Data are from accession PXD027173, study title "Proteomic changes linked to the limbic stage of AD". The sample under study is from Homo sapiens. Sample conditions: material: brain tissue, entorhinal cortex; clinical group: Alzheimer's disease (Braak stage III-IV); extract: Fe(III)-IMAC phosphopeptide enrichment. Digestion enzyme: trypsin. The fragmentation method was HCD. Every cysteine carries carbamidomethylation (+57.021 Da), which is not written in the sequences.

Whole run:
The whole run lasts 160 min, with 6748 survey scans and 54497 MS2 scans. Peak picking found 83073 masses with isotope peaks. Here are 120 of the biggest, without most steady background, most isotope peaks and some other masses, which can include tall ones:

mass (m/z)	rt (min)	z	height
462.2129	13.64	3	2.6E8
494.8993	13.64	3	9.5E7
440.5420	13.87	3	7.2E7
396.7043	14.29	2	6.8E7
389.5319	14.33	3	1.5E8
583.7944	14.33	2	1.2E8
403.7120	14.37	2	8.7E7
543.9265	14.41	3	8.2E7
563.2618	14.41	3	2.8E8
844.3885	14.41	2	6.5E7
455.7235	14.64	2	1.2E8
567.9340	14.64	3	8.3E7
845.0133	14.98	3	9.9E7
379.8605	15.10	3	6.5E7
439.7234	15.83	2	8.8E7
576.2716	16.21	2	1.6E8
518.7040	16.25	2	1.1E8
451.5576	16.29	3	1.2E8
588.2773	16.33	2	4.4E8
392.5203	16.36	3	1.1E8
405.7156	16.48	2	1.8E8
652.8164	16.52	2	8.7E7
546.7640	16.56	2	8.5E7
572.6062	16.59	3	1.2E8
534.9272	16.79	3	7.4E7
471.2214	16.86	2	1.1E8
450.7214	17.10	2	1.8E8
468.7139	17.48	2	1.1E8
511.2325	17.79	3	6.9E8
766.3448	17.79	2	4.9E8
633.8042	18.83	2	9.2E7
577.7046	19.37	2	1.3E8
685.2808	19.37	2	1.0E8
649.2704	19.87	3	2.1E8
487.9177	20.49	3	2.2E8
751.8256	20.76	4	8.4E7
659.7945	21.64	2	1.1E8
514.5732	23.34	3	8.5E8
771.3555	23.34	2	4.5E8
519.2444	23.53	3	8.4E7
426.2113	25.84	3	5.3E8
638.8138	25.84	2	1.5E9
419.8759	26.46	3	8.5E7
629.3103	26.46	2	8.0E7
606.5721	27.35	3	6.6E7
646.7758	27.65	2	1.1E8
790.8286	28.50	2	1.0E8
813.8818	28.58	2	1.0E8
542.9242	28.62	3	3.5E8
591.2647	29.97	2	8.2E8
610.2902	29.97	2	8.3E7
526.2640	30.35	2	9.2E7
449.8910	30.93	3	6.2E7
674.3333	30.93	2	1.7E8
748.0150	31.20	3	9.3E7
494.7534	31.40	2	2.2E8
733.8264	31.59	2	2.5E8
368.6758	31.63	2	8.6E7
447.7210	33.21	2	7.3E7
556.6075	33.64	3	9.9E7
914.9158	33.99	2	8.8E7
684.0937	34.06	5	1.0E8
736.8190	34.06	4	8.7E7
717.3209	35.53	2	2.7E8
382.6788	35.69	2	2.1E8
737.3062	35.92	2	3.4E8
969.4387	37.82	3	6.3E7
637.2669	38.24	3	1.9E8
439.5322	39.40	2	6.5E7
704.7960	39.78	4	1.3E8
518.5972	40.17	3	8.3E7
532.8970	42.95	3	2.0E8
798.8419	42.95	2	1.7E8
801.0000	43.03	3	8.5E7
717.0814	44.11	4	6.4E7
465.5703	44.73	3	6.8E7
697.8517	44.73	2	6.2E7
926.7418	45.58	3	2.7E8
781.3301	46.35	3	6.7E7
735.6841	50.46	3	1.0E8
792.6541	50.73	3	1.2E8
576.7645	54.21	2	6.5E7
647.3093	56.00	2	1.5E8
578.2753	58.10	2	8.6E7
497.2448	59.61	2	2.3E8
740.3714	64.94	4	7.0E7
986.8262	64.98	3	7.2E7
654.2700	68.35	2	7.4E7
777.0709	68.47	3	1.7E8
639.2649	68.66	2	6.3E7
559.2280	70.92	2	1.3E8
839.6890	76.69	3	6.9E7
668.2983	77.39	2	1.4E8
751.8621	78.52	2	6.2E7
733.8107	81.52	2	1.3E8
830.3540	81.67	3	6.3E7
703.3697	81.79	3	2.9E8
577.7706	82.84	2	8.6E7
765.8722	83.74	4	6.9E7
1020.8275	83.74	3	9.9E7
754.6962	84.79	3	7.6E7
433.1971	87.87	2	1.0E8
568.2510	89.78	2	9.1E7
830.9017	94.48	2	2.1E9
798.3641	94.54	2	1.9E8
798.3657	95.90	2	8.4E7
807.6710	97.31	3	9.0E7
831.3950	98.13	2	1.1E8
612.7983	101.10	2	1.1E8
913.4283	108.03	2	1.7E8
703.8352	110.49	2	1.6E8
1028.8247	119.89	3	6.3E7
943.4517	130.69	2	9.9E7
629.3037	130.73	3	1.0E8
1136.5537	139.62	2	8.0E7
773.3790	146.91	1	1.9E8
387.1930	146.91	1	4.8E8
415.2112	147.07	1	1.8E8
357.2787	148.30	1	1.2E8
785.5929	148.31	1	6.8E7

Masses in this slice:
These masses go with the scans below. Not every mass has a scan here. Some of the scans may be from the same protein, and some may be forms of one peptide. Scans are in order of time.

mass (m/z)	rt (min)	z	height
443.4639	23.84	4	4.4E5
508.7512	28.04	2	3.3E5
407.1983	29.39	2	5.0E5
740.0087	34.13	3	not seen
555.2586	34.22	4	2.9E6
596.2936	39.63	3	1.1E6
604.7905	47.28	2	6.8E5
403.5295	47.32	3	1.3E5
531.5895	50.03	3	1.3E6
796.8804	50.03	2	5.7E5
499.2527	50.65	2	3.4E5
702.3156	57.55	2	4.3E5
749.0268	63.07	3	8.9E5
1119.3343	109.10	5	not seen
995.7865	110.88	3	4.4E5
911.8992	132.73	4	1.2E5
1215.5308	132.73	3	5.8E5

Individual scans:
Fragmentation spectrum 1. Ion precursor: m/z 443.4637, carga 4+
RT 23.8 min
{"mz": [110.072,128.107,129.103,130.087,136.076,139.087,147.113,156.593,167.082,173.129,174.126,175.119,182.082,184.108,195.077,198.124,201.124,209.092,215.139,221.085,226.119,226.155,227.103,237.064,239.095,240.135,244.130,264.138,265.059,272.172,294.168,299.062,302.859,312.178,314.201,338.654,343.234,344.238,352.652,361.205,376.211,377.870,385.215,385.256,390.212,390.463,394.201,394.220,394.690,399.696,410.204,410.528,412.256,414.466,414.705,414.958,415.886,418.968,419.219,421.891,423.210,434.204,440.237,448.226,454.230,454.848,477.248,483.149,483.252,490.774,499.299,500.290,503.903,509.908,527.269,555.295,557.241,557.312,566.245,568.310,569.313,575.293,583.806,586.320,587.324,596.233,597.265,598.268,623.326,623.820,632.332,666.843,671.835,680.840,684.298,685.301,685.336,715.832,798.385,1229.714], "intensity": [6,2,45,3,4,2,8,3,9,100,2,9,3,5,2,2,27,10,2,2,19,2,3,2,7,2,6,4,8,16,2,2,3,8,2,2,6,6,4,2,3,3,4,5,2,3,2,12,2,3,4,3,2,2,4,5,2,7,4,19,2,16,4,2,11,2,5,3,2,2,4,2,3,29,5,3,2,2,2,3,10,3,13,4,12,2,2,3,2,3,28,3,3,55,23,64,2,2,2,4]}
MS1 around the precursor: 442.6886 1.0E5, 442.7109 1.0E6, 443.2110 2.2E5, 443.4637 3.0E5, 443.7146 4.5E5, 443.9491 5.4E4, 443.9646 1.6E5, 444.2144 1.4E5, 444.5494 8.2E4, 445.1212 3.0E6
Shortlist: {"DKPS(ph)PGERPSLSQHR": 0.99}
Source protein: Adhesion G protein-coupled receptor B2 (ADGRB2, O60241)
Fragment assignments: 110.072 [H immonium], 156.593 [y2^2+], 175.119 [y1], 226.119 [b2-H2O], 227.103 [b2-NH3], 244.130 [b2], 264.138 [y4^2+], 294.168 [y2-H2O], 312.178 [y2], 410.204 [b4-H3PO4], 414.705 [y14^4+], 414.958 [y14^4+ isotope], 418.968 [parent-H3PO4^4+], 419.219 [parent-H3PO4^4+ isotope], 421.891 [y11^3+], 423.210 [y3-NH3], 440.237 [y3], 490.774 [y8^2+], 509.908 [y13^3+], 527.269 [y4], 555.295 [y9^2+], 557.241 [b10-H2O^2+], 566.245 [b10^2+], 575.293 [y10-NH3^2+], 583.806 [y10^2+], 623.326 [y5-NH3], 623.820 [y11-NH3^2+], 632.332 [y11^2+], 666.843 [y12-H3PO4^2+], 715.832 [y12^2+]

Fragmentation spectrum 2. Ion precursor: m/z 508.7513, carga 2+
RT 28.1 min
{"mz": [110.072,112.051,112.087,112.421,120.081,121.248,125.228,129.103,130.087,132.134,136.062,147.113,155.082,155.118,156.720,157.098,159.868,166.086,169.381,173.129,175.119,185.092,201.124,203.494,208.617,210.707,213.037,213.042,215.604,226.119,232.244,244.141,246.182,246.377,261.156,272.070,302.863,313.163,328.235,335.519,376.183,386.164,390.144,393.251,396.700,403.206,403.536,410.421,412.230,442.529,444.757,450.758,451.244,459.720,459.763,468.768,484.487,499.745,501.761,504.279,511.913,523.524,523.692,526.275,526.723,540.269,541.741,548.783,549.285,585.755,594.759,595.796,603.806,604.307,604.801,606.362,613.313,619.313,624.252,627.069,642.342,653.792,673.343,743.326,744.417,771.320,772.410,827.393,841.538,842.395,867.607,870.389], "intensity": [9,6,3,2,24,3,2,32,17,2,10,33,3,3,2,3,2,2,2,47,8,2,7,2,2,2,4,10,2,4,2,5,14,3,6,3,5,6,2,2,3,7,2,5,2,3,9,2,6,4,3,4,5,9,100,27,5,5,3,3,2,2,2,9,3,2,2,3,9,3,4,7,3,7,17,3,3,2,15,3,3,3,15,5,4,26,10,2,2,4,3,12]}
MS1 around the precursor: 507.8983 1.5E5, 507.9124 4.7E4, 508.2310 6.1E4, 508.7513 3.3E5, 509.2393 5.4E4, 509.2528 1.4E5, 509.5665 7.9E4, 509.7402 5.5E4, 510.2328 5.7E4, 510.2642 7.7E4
Shortlist: {"RSS(ph)VNFVK": 0.95, "RS(ph)SVNFVK": 0.05}
These differ only in where the modification sits.
Source protein: Heat shock 70 kDa protein 12B (HSPA12B, Q96MM6)
Fragment assignments (best match): 112.087 [R-NH3 immonium], 120.081 [F immonium], 129.103 [y1-H2O], 130.087 [y1-NH3], 147.113 [y1], 244.141 [b2], 246.182 [y2], 313.163 [b3-H3PO4], 386.164 [b6^2+], 393.251 [y3], 412.230 [b4-H3PO4], 459.763 [parent-H3PO4^2+], 499.745 [parent-H2O^2+], 526.275 [b5-H3PO4], 606.362 [y5], 624.252 [b5], 673.343 [b6-H3PO4], 743.326 [a6], 771.320 [b6], 772.410 [b7-H3PO4], 842.395 [a7], 870.389 [b7]

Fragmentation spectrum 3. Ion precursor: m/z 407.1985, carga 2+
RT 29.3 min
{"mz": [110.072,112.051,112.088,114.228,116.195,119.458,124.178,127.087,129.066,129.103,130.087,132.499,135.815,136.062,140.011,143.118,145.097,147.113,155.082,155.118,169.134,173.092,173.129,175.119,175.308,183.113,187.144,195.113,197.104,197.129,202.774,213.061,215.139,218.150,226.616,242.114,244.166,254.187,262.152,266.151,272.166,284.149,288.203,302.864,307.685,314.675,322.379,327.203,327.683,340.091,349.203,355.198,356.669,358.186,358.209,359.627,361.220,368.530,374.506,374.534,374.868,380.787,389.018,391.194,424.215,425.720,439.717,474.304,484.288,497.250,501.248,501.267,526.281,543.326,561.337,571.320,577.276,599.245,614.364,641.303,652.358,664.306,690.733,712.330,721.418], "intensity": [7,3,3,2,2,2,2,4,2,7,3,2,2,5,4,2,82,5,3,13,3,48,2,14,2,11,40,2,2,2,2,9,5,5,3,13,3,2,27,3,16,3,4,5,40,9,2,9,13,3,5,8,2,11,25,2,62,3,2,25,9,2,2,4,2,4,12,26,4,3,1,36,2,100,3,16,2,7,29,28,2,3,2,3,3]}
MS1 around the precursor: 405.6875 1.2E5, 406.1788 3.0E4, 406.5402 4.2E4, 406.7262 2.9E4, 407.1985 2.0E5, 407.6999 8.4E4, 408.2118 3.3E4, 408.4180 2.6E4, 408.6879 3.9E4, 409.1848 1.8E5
Shortlist: {"TAS(ph)LVSR": 0.99}
Source protein: Serine/threonine-protein kinase TAO2 (TAOK2, Q9UL54) (or a close relative)
Fragment assignments: 112.088 [R-NH3 immonium], 145.097 [a2], 155.082 [b2-H2O], 173.092 [b2], 175.119 [y1], 242.114 [b3-H3PO4], 262.152 [y2], 272.166 [y5-H3PO4^2+], 307.685 [y6-H3PO4^2+], 340.091 [b3], 355.198 [b4-H3PO4], 358.209 [parent-H3PO4^2+], 361.220 [y3], 474.304 [y4], 543.326 [y5-H3PO4], 614.364 [y6-H3PO4], 641.303 [y5]

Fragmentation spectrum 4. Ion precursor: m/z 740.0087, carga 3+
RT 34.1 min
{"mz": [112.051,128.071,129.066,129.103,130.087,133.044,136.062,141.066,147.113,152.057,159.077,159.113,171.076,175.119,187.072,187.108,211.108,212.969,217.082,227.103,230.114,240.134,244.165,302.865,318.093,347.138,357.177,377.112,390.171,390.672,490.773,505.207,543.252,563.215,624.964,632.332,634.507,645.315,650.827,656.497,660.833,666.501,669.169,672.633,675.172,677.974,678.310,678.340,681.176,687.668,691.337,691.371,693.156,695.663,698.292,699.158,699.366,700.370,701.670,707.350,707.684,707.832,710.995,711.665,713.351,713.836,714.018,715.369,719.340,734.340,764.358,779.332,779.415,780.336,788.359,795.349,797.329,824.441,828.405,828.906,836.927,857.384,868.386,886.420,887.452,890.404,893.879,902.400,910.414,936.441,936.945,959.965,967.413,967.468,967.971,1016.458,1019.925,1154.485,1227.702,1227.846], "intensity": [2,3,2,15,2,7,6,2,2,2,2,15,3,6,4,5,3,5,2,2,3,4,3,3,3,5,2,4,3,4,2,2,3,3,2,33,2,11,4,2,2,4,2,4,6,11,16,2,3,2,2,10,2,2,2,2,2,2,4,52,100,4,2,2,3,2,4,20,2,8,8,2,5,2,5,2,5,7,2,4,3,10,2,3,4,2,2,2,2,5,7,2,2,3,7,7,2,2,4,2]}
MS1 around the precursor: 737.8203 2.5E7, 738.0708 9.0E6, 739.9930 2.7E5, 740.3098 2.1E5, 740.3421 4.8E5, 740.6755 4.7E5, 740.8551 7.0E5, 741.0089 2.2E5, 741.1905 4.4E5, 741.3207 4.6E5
Against scan 1, this peptide measures about 447.18 Da heavier. Recurring here: scan 1's y1, y8^2+ and y11^2+.
Shortlist: {"SVCTDKPS(ph)PGERPSLSQHR": 0.99}
Source protein: Adhesion G protein-coupled receptor B2 (ADGRB2, O60241)
Fragment assignments: 133.044 [C(cam) immonium], 159.113 [a2], 175.119 [y1], 187.108 [b2], 347.138 [b3], 377.112 [int(CTD)], 490.773 [y8^2+], 505.207 [int(CTDK)], 563.215 [b5], 632.332 [y11^2+], 677.974 [y17^3+], 678.310 [y17^3+ isotope], 707.350 [parent-H3PO4^3+], 707.684 [parent-H3PO4^3+ isotope], 710.995 [y18^3+], 715.369 [y13-H3PO4^2+], 764.358 [y13^2+], 779.415 [y14-H3PO4^2+], 788.359 [b7], 824.441 [y7], 828.405 [y14^2+], 828.906 [y14^2+ isotope], 836.927 [y15-H3PO4^2+], 857.384 [b8-H3PO4], 887.452 [y16-H3PO4^2+], 936.441 [y16^2+], 936.945 [y16^2+ isotope], 967.468 [y17-H3PO4^2+], 967.971 [y17-H3PO4^2+ isotope], 1016.458 [y17^2+]

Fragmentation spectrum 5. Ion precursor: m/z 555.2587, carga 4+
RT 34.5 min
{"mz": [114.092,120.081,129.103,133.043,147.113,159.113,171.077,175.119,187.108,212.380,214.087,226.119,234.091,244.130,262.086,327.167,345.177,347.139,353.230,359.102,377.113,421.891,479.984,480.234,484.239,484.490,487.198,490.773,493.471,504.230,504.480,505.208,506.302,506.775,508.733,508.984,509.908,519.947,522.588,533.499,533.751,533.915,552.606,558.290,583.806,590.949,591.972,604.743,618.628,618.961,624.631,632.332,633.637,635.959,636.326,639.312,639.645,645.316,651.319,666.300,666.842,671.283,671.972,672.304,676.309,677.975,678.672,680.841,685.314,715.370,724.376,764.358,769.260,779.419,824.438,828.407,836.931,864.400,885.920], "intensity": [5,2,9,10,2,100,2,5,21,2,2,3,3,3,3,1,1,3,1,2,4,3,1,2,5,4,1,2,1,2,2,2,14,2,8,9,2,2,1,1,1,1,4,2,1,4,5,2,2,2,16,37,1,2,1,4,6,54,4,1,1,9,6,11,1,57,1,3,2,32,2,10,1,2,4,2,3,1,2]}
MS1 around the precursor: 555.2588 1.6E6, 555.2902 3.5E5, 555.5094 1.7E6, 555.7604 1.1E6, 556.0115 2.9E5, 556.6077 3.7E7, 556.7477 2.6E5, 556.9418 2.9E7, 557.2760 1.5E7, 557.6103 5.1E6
The same neutral mass as scan 4, at another charge and at about the same time. The peaks in common include that scan's b3, y1, y7, y8^2+, y11^2+, y13^2+, y14^2+ and y17^3+.
Shortlist: {"SVCTDKPS(ph)PGERPSLSQHR": 0.99}
Source protein: Adhesion G protein-coupled receptor B2 (ADGRB2, O60241)
Fragment assignments: 133.043 [C(cam) immonium], 159.113 [a2], 175.119 [y1], 187.108 [b2], 234.091 [int(CT-CO)], 244.130 [int(DK)], 262.086 [int(CT)], 327.167 [int(TDK-H2O)], 345.177 [int(TDK)], 347.139 [b3], 359.102 [int(CTD-H2O)], 377.113 [int(CTD)], 421.891 [y11^3+], 490.773 [y8^2+], 505.208 [int(CTDK)], 508.733 [y17^4+], 508.984 [y17^4+ isotope], 509.908 [y13^3+], 533.499 [y18^4+], 533.751 [y18^4+ isotope], 552.606 [y14^3+], 583.806 [y10^2+], 590.949 [y15^3+], 624.631 [y16^3+], 632.332 [y11^2+], 666.842 [y12-H3PO4^2+], 677.975 [y17^3+], 715.370 [y13-H3PO4^2+], 764.358 [y13^2+], 779.419 [y14-H3PO4^2+], 824.438 [y7], 828.407 [y14^2+], 836.931 [y15-H3PO4^2+], 885.920 [y15^2+]

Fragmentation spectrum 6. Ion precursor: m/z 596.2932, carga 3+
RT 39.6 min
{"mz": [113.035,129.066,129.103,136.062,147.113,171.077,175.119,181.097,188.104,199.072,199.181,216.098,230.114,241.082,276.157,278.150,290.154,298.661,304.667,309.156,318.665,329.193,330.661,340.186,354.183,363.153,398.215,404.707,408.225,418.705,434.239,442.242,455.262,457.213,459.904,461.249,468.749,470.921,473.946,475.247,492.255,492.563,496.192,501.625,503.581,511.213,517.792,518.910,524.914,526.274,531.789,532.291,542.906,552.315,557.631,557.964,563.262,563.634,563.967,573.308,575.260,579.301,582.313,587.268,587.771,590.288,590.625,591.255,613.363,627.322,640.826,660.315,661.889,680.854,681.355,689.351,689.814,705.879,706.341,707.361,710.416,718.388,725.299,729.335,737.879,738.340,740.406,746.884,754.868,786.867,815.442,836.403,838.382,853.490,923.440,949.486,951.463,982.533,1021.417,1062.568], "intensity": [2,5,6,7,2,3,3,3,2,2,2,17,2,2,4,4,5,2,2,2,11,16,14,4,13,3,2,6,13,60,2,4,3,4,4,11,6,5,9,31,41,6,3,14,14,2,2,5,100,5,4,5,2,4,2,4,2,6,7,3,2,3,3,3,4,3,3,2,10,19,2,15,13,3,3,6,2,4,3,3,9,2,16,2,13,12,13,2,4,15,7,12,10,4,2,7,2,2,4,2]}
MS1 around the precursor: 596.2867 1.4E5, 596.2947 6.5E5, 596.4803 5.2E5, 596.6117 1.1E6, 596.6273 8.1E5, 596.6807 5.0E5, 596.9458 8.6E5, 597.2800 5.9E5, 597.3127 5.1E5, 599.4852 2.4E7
Shortlist: {"ARVDHGAEIITQS(ph)PGR": 0.99}
Source protein: Microtubule-associated protein 2 (MAP2, P11137)
Fragment assignments: 175.119 [y1], 290.154 [b5^2+], 318.665 [b6^2+], 329.193 [y3], 354.183 [b7^2+], 363.153 [y6^2+], 398.215 [y4-H3PO4], 418.705 [b8^2+], 442.242 [b4], 475.247 [b9^2+], 496.192 [y4], 526.274 [y5-H3PO4], 531.789 [b10^2+], 532.291 [b10^2+ isotope], 563.634 [parent-H3PO4^3+], 563.967 [parent-H3PO4^3+ isotope], 573.308 [b11-H2O^2+], 579.301 [b5], 582.313 [b11^2+], 590.288 [parent-H2O^3+], 590.625 [parent-H2O^3+ isotope], 627.322 [y6-H3PO4], 680.854 [b13-H3PO4^2+], 681.355 [b13-H3PO4^2+ isotope], 689.351 [b7-H2O], 707.361 [b7], 725.299 [y6], 740.406 [y7-H3PO4], 836.403 [b8], 838.382 [y7], 853.490 [y8-H3PO4], 949.486 [b9], 951.463 [y8], 982.533 [y9-H3PO4], 1062.568 [b10]

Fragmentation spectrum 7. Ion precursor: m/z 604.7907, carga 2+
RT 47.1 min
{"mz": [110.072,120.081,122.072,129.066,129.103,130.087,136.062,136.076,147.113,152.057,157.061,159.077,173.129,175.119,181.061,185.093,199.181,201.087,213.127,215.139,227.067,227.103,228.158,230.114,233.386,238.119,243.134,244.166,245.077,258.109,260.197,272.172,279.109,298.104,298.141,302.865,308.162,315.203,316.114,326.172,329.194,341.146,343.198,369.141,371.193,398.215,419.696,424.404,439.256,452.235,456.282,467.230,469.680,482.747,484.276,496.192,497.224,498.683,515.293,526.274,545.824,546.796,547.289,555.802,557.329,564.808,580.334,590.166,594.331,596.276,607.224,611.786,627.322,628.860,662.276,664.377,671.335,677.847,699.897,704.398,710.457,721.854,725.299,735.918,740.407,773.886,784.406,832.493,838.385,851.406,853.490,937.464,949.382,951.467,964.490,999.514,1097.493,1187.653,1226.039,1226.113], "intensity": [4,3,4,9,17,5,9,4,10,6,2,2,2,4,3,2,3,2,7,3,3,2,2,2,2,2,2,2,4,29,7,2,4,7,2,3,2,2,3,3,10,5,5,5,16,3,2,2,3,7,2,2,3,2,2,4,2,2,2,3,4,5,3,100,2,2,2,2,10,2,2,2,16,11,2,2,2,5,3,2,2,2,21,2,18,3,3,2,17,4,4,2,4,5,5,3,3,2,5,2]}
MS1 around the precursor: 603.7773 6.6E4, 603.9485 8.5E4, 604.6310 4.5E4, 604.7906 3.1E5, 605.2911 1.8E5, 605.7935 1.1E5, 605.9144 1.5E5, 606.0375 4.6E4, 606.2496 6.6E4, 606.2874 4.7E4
Relative to scan 6, this peptide measures about 578.29 Da lighter. The peaks in common include that scan's y1, y3, y4, y6, y7 and y8. Moved by the same mass: scan 6's b7 to 129.066 (b2 here), b8 to 258.109 (b3 here), b9 to 371.193 (b4 here), b10 to 484.276 (b5 here).
Shortlist: {"GAEIITQS(ph)PGR": 0.99}
Source protein: Microtubule-associated protein 2 (MAP2, P11137)
Fragment assignments: 129.066 [b2], 175.119 [y1], 201.087 [int(AE)], 215.139 [int(IT)], 230.114 [a3], 243.134 [int(EI)], 258.109 [b3], 329.194 [y3], 343.198 [a4], 371.193 [b4], 398.215 [y4-H3PO4], 419.696 [y7^2+], 456.282 [a5], 467.230 [y8-H2O^2+], 484.276 [b5], 496.192 [y4], 526.274 [y5-H3PO4], 555.802 [parent-H3PO4^2+], 596.276 [parent-NH3^2+], 607.224 [y5-NH3], 627.322 [y6-H3PO4], 725.299 [y6], 740.407 [y7-H3PO4], 838.385 [y7], 853.490 [y8-H3PO4], 951.467 [y8]

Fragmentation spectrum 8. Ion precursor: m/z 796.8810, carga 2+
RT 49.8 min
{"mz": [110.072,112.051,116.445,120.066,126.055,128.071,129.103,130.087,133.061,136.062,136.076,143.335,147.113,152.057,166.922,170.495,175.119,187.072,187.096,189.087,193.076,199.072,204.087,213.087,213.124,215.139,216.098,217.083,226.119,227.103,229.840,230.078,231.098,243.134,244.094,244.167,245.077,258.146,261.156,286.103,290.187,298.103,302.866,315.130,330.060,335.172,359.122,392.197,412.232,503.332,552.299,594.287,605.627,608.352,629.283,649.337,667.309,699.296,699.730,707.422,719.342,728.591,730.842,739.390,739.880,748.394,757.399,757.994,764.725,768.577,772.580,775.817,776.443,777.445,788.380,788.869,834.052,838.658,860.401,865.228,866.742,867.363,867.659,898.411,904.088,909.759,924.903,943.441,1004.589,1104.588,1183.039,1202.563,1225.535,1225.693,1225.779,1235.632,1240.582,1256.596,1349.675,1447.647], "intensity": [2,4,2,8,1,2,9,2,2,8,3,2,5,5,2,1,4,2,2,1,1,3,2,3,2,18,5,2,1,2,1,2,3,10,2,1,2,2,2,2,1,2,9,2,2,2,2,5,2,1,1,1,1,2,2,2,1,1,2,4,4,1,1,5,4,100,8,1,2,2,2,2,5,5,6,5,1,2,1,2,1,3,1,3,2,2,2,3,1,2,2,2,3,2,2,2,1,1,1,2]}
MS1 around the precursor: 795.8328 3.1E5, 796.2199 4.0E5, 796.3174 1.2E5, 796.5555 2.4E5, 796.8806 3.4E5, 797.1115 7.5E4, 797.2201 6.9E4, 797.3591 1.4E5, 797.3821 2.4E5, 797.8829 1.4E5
Shortlist: {"RAPSPVVS(ph)PTEMNK": 0.90}
Source protein: SH3 and multiple ankyrin repeat domains protein 2 (SHANK2, Q9UPX8)
Fragment assignments: 129.103 [y1-H2O], 130.087 [y1-NH3], 147.113 [y1], 261.156 [y2], 392.197 [y3], 412.232 [b4], 552.299 [b11-H3PO4^2+], 608.352 [b6], 707.422 [b7], 719.342 [y6], 776.443 [b8-H3PO4]

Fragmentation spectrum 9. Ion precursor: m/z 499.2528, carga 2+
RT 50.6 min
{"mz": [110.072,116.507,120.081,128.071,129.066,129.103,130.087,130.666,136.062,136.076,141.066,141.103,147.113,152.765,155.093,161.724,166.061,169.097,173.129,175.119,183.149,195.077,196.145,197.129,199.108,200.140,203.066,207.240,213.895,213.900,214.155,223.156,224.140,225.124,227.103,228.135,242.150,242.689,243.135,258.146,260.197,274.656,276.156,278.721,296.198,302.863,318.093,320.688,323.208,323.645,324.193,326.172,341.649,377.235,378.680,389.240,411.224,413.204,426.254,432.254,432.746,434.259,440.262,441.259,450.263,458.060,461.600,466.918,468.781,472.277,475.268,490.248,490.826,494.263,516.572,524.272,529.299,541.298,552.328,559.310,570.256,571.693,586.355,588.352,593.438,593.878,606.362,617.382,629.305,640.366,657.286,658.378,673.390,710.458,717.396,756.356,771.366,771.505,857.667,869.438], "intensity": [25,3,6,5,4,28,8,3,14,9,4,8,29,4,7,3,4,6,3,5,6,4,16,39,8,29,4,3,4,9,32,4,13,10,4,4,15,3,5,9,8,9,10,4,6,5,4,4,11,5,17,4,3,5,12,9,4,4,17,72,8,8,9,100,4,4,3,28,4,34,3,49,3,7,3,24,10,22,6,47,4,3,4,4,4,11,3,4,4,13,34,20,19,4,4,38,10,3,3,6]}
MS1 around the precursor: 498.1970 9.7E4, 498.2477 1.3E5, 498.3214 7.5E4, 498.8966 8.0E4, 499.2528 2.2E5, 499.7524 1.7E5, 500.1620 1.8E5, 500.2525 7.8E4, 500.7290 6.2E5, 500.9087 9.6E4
Shortlist: {"QLVST(ph)LEK": 0.99}
Source protein: Myosin-14 (MYH14, Q7Z406)
Fragment assignments: 129.103 [y1-H2O], 130.087 [y1-NH3], 147.113 [y1], 214.155 [a2], 224.140 [b2-H2O], 225.124 [b2-NH3], 242.150 [b2], 258.146 [y2-H2O], 276.156 [y2], 323.208 [b3-H2O], 324.193 [b3-NH3], 378.680 [y6^2+], 389.240 [y3], 411.224 [b4-NH3], 450.263 [parent-H3PO4^2+], 472.277 [y4-H3PO4], 490.248 [parent-H2O^2+], 559.310 [y5-H3PO4], 570.256 [y4], 657.286 [y5], 658.378 [y6-H3PO4], 756.356 [y6], 869.438 [y7]

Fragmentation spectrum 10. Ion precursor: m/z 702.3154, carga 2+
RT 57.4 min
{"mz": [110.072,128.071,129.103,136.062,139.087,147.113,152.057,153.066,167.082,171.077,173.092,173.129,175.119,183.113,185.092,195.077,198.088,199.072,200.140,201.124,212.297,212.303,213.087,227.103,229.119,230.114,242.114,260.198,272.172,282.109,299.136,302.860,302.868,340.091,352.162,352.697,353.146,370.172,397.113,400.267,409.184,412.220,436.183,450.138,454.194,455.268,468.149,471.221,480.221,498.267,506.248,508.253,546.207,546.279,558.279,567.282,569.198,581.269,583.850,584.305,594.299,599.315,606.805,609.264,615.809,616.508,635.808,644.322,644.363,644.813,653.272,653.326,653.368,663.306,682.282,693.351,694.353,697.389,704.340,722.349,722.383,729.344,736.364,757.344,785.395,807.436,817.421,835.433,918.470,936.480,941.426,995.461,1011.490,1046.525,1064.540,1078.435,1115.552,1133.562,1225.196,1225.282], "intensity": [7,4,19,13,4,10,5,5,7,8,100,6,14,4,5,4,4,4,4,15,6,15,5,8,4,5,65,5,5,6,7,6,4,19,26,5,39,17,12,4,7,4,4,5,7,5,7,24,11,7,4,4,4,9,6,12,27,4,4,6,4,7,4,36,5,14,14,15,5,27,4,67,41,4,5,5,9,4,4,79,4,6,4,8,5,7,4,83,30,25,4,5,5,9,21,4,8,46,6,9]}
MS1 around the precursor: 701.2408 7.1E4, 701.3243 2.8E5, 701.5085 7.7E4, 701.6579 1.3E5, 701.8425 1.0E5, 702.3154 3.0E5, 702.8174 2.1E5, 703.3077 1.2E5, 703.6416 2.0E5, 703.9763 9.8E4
Shortlist: {"VDHGAEIITQS(ph)PG": 0.99}
Source protein: Microtubule-associated protein 2 (MAP2, P11137)
Fragment assignments: 110.072 [H immonium], 173.092 [y2], 230.114 [int(TQ)], 242.114 [y3-H3PO4], 340.091 [y3], 352.162 [b3], 370.172 [y4-H3PO4], 397.113 [int(TQS(ph))], 409.184 [b4], 450.138 [y4-H2O], 468.149 [y4], 471.221 [y5-H3PO4], 480.221 [b5], 546.279 [y11-H3PO4^2+], 567.282 [b11-H3PO4^2+], 569.198 [y5], 581.269 [a6], 584.305 [y6-H3PO4], 609.264 [b6], 615.809 [b12-H3PO4^2+], 653.326 [parent-H3PO4^2+], 682.282 [y6], 694.353 [a7], 697.389 [y7-H3PO4], 704.340 [b7-H2O], 722.349 [b7], 807.436 [a8], 817.421 [b8-H2O], 835.433 [b8], 918.470 [b9-H2O], 936.480 [b9], 1046.525 [b10-H2O], 1064.540 [b10], 1133.562 [b11-H3PO4]

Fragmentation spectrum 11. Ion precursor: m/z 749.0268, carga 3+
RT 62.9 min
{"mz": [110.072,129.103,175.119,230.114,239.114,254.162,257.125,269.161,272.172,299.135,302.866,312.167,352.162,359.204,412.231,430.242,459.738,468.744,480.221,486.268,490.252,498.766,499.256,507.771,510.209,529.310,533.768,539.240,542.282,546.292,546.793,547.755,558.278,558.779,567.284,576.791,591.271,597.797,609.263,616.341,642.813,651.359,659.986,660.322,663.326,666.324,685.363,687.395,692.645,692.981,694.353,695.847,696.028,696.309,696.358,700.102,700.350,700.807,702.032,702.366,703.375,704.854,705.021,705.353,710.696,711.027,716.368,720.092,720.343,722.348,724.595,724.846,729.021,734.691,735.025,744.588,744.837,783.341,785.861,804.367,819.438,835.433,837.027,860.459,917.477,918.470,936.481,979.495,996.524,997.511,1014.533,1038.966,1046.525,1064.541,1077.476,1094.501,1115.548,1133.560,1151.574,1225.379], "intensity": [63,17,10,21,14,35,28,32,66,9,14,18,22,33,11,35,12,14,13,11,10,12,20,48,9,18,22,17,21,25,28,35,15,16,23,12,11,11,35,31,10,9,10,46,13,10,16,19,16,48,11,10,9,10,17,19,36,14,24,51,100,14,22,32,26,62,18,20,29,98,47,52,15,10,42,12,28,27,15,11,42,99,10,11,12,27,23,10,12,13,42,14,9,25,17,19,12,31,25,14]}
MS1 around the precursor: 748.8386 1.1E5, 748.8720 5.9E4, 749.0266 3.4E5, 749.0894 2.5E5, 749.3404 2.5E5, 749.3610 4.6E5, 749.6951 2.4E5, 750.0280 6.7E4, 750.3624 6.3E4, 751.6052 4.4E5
Shortlist: {"VDHGAEIITQS(ph)PGRSSVASPR with an M+1 precursor": 0.65, "VDHGAEIITQSPGRS(ph)SVASPR with an M+1 precursor": 0.15, "VDHGAEIITQSPGRSS(ph)VASPR with an M+1 precursor": 0.05}
These differ only in where the modification sits.
Source protein: Microtubule-associated protein 2 (MAP2, P11137)
Fragment assignments (best match): 110.072 [H immonium], 175.119 [y1], 254.162 [y2-H2O], 272.172 [y2], 352.162 [b3], 359.204 [y3], 412.231 [y4-H2O], 430.242 [y4], 459.738 [b9-H2O^2+], 468.744 [b9^2+], 480.221 [b5], 498.766 [y10-NH3^2+], 529.310 [y5], 567.284 [b11-H3PO4^2+], 609.263 [b6], 616.341 [y6], 685.363 [y7-H2O], 694.353 [a7], 703.375 [y7], 722.348 [b7], 835.433 [b8], 936.481 [b9], 996.524 [y10-NH3], 1046.525 [b10-H2O], 1064.541 [b10], 1133.560 [b11-H3PO4]

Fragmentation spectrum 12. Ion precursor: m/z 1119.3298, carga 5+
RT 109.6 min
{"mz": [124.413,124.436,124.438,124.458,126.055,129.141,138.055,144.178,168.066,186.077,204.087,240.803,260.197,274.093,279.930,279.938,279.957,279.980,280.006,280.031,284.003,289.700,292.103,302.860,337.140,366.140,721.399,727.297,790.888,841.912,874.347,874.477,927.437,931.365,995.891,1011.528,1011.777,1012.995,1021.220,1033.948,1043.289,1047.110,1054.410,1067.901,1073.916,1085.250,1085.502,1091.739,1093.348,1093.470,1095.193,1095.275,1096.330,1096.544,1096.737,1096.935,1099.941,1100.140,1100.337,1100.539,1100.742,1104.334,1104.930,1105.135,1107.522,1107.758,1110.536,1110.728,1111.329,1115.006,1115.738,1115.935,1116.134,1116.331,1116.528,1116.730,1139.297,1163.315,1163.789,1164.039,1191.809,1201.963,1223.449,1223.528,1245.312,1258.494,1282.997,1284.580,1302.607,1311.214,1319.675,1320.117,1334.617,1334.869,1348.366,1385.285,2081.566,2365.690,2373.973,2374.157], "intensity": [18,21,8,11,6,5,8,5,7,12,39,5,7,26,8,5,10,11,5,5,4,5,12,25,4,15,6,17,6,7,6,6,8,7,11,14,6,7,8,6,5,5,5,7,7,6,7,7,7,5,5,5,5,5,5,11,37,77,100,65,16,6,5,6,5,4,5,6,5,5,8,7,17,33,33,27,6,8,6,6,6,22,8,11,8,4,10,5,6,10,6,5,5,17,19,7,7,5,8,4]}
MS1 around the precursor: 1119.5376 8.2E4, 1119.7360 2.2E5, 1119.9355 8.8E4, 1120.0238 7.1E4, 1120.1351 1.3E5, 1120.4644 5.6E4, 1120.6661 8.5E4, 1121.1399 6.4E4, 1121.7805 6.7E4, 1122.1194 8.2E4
Shortlist: not identified

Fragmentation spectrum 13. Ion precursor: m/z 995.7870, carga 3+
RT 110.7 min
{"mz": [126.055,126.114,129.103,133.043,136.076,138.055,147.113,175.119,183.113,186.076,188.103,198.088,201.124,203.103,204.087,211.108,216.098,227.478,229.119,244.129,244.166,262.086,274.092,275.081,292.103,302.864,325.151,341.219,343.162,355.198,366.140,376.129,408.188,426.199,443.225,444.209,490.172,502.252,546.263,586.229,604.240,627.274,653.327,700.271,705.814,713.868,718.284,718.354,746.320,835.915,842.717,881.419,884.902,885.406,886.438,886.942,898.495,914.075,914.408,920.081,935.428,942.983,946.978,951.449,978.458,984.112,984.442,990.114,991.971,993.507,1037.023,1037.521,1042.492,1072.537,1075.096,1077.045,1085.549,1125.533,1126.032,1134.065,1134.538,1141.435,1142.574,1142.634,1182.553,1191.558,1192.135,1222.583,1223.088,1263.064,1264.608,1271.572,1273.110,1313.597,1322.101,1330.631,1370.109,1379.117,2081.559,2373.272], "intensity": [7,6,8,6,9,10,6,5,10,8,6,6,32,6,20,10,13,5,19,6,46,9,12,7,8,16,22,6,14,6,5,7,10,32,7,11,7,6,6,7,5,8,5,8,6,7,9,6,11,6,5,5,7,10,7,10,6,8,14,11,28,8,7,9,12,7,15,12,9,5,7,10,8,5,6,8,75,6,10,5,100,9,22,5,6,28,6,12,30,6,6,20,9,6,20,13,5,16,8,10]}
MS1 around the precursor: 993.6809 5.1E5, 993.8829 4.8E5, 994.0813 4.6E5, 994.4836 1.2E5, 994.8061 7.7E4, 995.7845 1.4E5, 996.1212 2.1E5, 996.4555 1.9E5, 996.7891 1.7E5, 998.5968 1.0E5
Shortlist: {"EVNTCNPSTITGTLSRLS(ph)LDEDEEPK": 0.85, "EVNTCNPSTITGTLS(ph)RLSLDEDEEPK": 0.10, "EVNTCNPSTITGT(ph)LSRLSLDEDEEPK": 0.05}
These differ only in where the modification sits.
Source protein: Adhesion G protein-coupled receptor B2 (ADGRB2, O60241)
Fragment assignments (best match): 129.103 [y1-H2O], 133.043 [C(cam) immonium], 147.113 [y1], 188.103 [int(NT-CO)], 198.088 [int(NT-H2O)], 201.124 [a2], 211.108 [b2-H2O], 216.098 [int(NT)], 229.119 [b2], 244.166 [y2], 262.086 [int(TC)], 275.081 [int(CN)], 325.151 [b3-H2O], 343.162 [b3], 355.198 [y3-H2O], 376.129 [int(NTC)], 426.199 [b4-H2O], 444.209 [b4], 490.172 [int(NTCN)], 502.252 [y4], 586.229 [b5-H2O], 604.240 [b5], 700.271 [b6-H2O], 705.814 [y11^2+], 718.284 [b6], 746.320 [y6], 835.915 [y15-H3PO4^2+], 884.902 [y15^2+], 885.406 [y15^2+ isotope], 886.438 [y16-H3PO4^2+], 886.942 [y16-H3PO4^2+ isotope], 935.428 [y16^2+], 942.983 [y17-H3PO4^2+], 990.114 [parent-NH3^3+], 991.971 [y17^2+], 993.507 [y18-H3PO4^2+], 1037.023 [y19-H3PO4^2+], 1037.521 [y19-H3PO4^2+ isotope], 1042.492 [y18^2+], 1085.549 [y20-H3PO4^2+], 1125.533 [y20-H2O^2+], 1126.032 [y20-NH3^2+], 1134.538 [y20^2+], 1141.435 [y9], 1142.574 [y21-H3PO4^2+], 1182.553 [y21-H2O^2+], 1191.558 [y21^2+], 1222.583 [y22-H3PO4^2+], 1223.088 [y22-H3PO4^2+ isotope], 1263.064 [y22-NH3^2+], 1271.572 [y22^2+], 1273.110 [y23-H3PO4^2+], 1322.101 [y23^2+], 1370.109 [y24-H2O^2+], 1379.117 [y24^2+]

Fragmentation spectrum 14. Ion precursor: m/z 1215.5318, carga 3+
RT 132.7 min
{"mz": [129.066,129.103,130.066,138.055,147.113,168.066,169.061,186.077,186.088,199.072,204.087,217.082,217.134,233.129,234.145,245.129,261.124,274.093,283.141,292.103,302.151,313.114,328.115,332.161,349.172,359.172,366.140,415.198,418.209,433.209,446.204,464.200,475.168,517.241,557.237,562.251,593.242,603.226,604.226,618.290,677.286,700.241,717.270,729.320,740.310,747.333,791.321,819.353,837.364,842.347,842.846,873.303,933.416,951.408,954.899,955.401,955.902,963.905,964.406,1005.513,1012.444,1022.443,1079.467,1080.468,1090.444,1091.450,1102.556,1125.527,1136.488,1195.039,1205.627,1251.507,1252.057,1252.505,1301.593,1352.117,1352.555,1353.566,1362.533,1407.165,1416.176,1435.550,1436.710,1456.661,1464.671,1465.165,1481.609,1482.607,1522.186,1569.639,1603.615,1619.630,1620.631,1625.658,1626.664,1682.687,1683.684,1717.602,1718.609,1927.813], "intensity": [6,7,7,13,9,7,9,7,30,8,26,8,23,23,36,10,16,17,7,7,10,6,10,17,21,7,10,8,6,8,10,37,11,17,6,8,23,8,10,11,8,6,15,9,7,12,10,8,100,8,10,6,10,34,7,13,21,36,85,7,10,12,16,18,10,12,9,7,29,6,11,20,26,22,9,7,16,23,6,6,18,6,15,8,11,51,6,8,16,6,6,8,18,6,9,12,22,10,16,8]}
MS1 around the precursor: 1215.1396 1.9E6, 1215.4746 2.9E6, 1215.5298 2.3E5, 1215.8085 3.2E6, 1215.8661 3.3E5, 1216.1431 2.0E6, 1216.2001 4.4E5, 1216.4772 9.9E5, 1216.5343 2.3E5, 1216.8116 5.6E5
Shortlist: {"DTEEQNPETVNWEDRPST(ph)PTILGYEVMEER": 0.55, "DTEEQNPETVNWEDRPS(ph)TPTILGYEVMEER": 0.25, "DTEEQNPET(ph)VNWEDRPSTPTILGYEVMEER": 0.10}
These differ only in where the modification sits.
Source protein: Sorting nexin-16 (SNX16, P57768)
Fragment assignments (best match): 199.072 [b2-H2O], 217.082 [b2], 328.115 [b3-H2O], 332.161 [y5^2+], 415.198 [y3-H2O], 433.209 [y3], 475.168 [b4], 603.226 [b5], 700.241 [b6-NH3], 717.270 [b6], 1012.444 [y8], 1125.527 [y9], 1436.710 [y12], 1464.671 [y24^2+]

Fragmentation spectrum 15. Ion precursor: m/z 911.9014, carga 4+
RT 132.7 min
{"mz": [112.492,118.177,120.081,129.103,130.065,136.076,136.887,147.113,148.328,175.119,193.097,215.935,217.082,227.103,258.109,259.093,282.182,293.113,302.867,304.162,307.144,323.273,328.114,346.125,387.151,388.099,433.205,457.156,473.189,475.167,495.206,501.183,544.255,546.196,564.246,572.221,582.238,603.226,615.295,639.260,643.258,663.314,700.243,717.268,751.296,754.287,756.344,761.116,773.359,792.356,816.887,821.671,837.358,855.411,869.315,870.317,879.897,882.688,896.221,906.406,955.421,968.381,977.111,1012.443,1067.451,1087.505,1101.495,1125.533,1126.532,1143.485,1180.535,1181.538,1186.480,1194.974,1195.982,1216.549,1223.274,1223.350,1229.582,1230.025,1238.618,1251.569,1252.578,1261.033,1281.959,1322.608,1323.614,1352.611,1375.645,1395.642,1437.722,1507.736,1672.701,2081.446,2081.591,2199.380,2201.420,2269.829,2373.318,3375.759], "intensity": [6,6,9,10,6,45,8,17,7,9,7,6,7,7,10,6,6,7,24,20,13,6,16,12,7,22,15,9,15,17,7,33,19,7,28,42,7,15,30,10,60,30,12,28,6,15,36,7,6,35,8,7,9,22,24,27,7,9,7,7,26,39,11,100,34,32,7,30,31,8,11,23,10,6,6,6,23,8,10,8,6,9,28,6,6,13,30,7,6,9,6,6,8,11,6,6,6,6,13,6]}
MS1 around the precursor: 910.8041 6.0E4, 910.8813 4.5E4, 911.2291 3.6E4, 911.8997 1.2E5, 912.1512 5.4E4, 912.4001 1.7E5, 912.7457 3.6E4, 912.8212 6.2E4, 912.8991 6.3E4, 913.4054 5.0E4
Shortlist: {"DTEEQNPETVNWEDRPST(ph)PTILGYEVMEER": 0.60, "DTEEQNPETVNWEDRPS(ph)TPTILGYEVMEER": 0.35, "DTEEQNPETVNWEDRPSTPT(ph)ILGYEVMEER": 0.05}
These differ only in where the modification sits.
Source protein: Sorting nexin-16 (SNX16, P57768)
Fragment assignments (best match): 136.076 [Y immonium], 175.119 [y1], 217.082 [b2], 304.162 [y2], 328.114 [b3-H2O], 346.125 [b3], 387.151 [int(EEQ)], 433.205 [y3], 457.156 [b4-H2O], 475.167 [b4], 564.246 [y4], 603.226 [b5], 663.314 [y5], 700.243 [b6-NH3], 717.268 [b6], 792.356 [y6], 955.421 [y7], 1012.443 [y8], 1101.495 [y18^2+], 1125.533 [y9], 1126.532 [y9 isotope], 1143.485 [b10], 1238.618 [y10]

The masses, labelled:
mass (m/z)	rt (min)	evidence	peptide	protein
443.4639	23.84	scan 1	DKPS(ph)PGERPSLSQHR	ADGRB2
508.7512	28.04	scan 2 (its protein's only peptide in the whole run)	RSS(ph)VNFVK (site uncertain)	HSPA12B (rests on one peptide)
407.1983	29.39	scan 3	TAS(ph)LVSR	TAOK2 (or a close relative)
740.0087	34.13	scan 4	SVCTDKPS(ph)PGERPSLSQHR	ADGRB2
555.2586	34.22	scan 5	SVCTDKPS(ph)PGERPSLSQHR	ADGRB2
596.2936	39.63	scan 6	ARVDHGAEIITQS(ph)PGR	MAP2
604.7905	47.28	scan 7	GAEIITQS(ph)PGR	MAP2
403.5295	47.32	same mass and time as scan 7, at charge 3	GAEIITQS(ph)PGR	MAP2
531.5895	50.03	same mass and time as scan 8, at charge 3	RAPSPVVS(ph)PTEMNK	SHANK2
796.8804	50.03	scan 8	RAPSPVVS(ph)PTEMNK	SHANK2
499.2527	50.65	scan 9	QLVST(ph)LEK	MYH14
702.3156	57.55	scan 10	VDHGAEIITQS(ph)PG	MAP2
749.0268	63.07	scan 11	VDHGAEIITQS(ph)PGRSSVASPR with an M+1 precursor (site uncertain)	MAP2
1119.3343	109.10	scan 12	unlabelled	-
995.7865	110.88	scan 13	EVNTCNPSTITGTLSRLS(ph)LDEDEEPK (site uncertain)	ADGRB2
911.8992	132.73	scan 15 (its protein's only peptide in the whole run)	DTEEQNPETVNWEDRPST(ph)PTILGYEVMEER (site uncertain)	SNX16 (rests on one peptide)
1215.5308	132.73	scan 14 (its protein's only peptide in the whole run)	DTEEQNPETVNWEDRPST(ph)PTILGYEVMEER (site uncertain)	SNX16 (rests on one peptide)

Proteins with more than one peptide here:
- Scans 1, 4, 5 and 13: 3 peptides of Adhesion G protein-coupled receptor B2 (ADGRB2, O60241). These scans cover residues 1258-1283 and 1521-1539 of its 1585 residues.
- Scans 6, 7, 10 and 11: 4 peptides of Microtubule-associated protein 2 (MAP2, P11137). These scans cover residues 1770-1792 of its 1827 residues.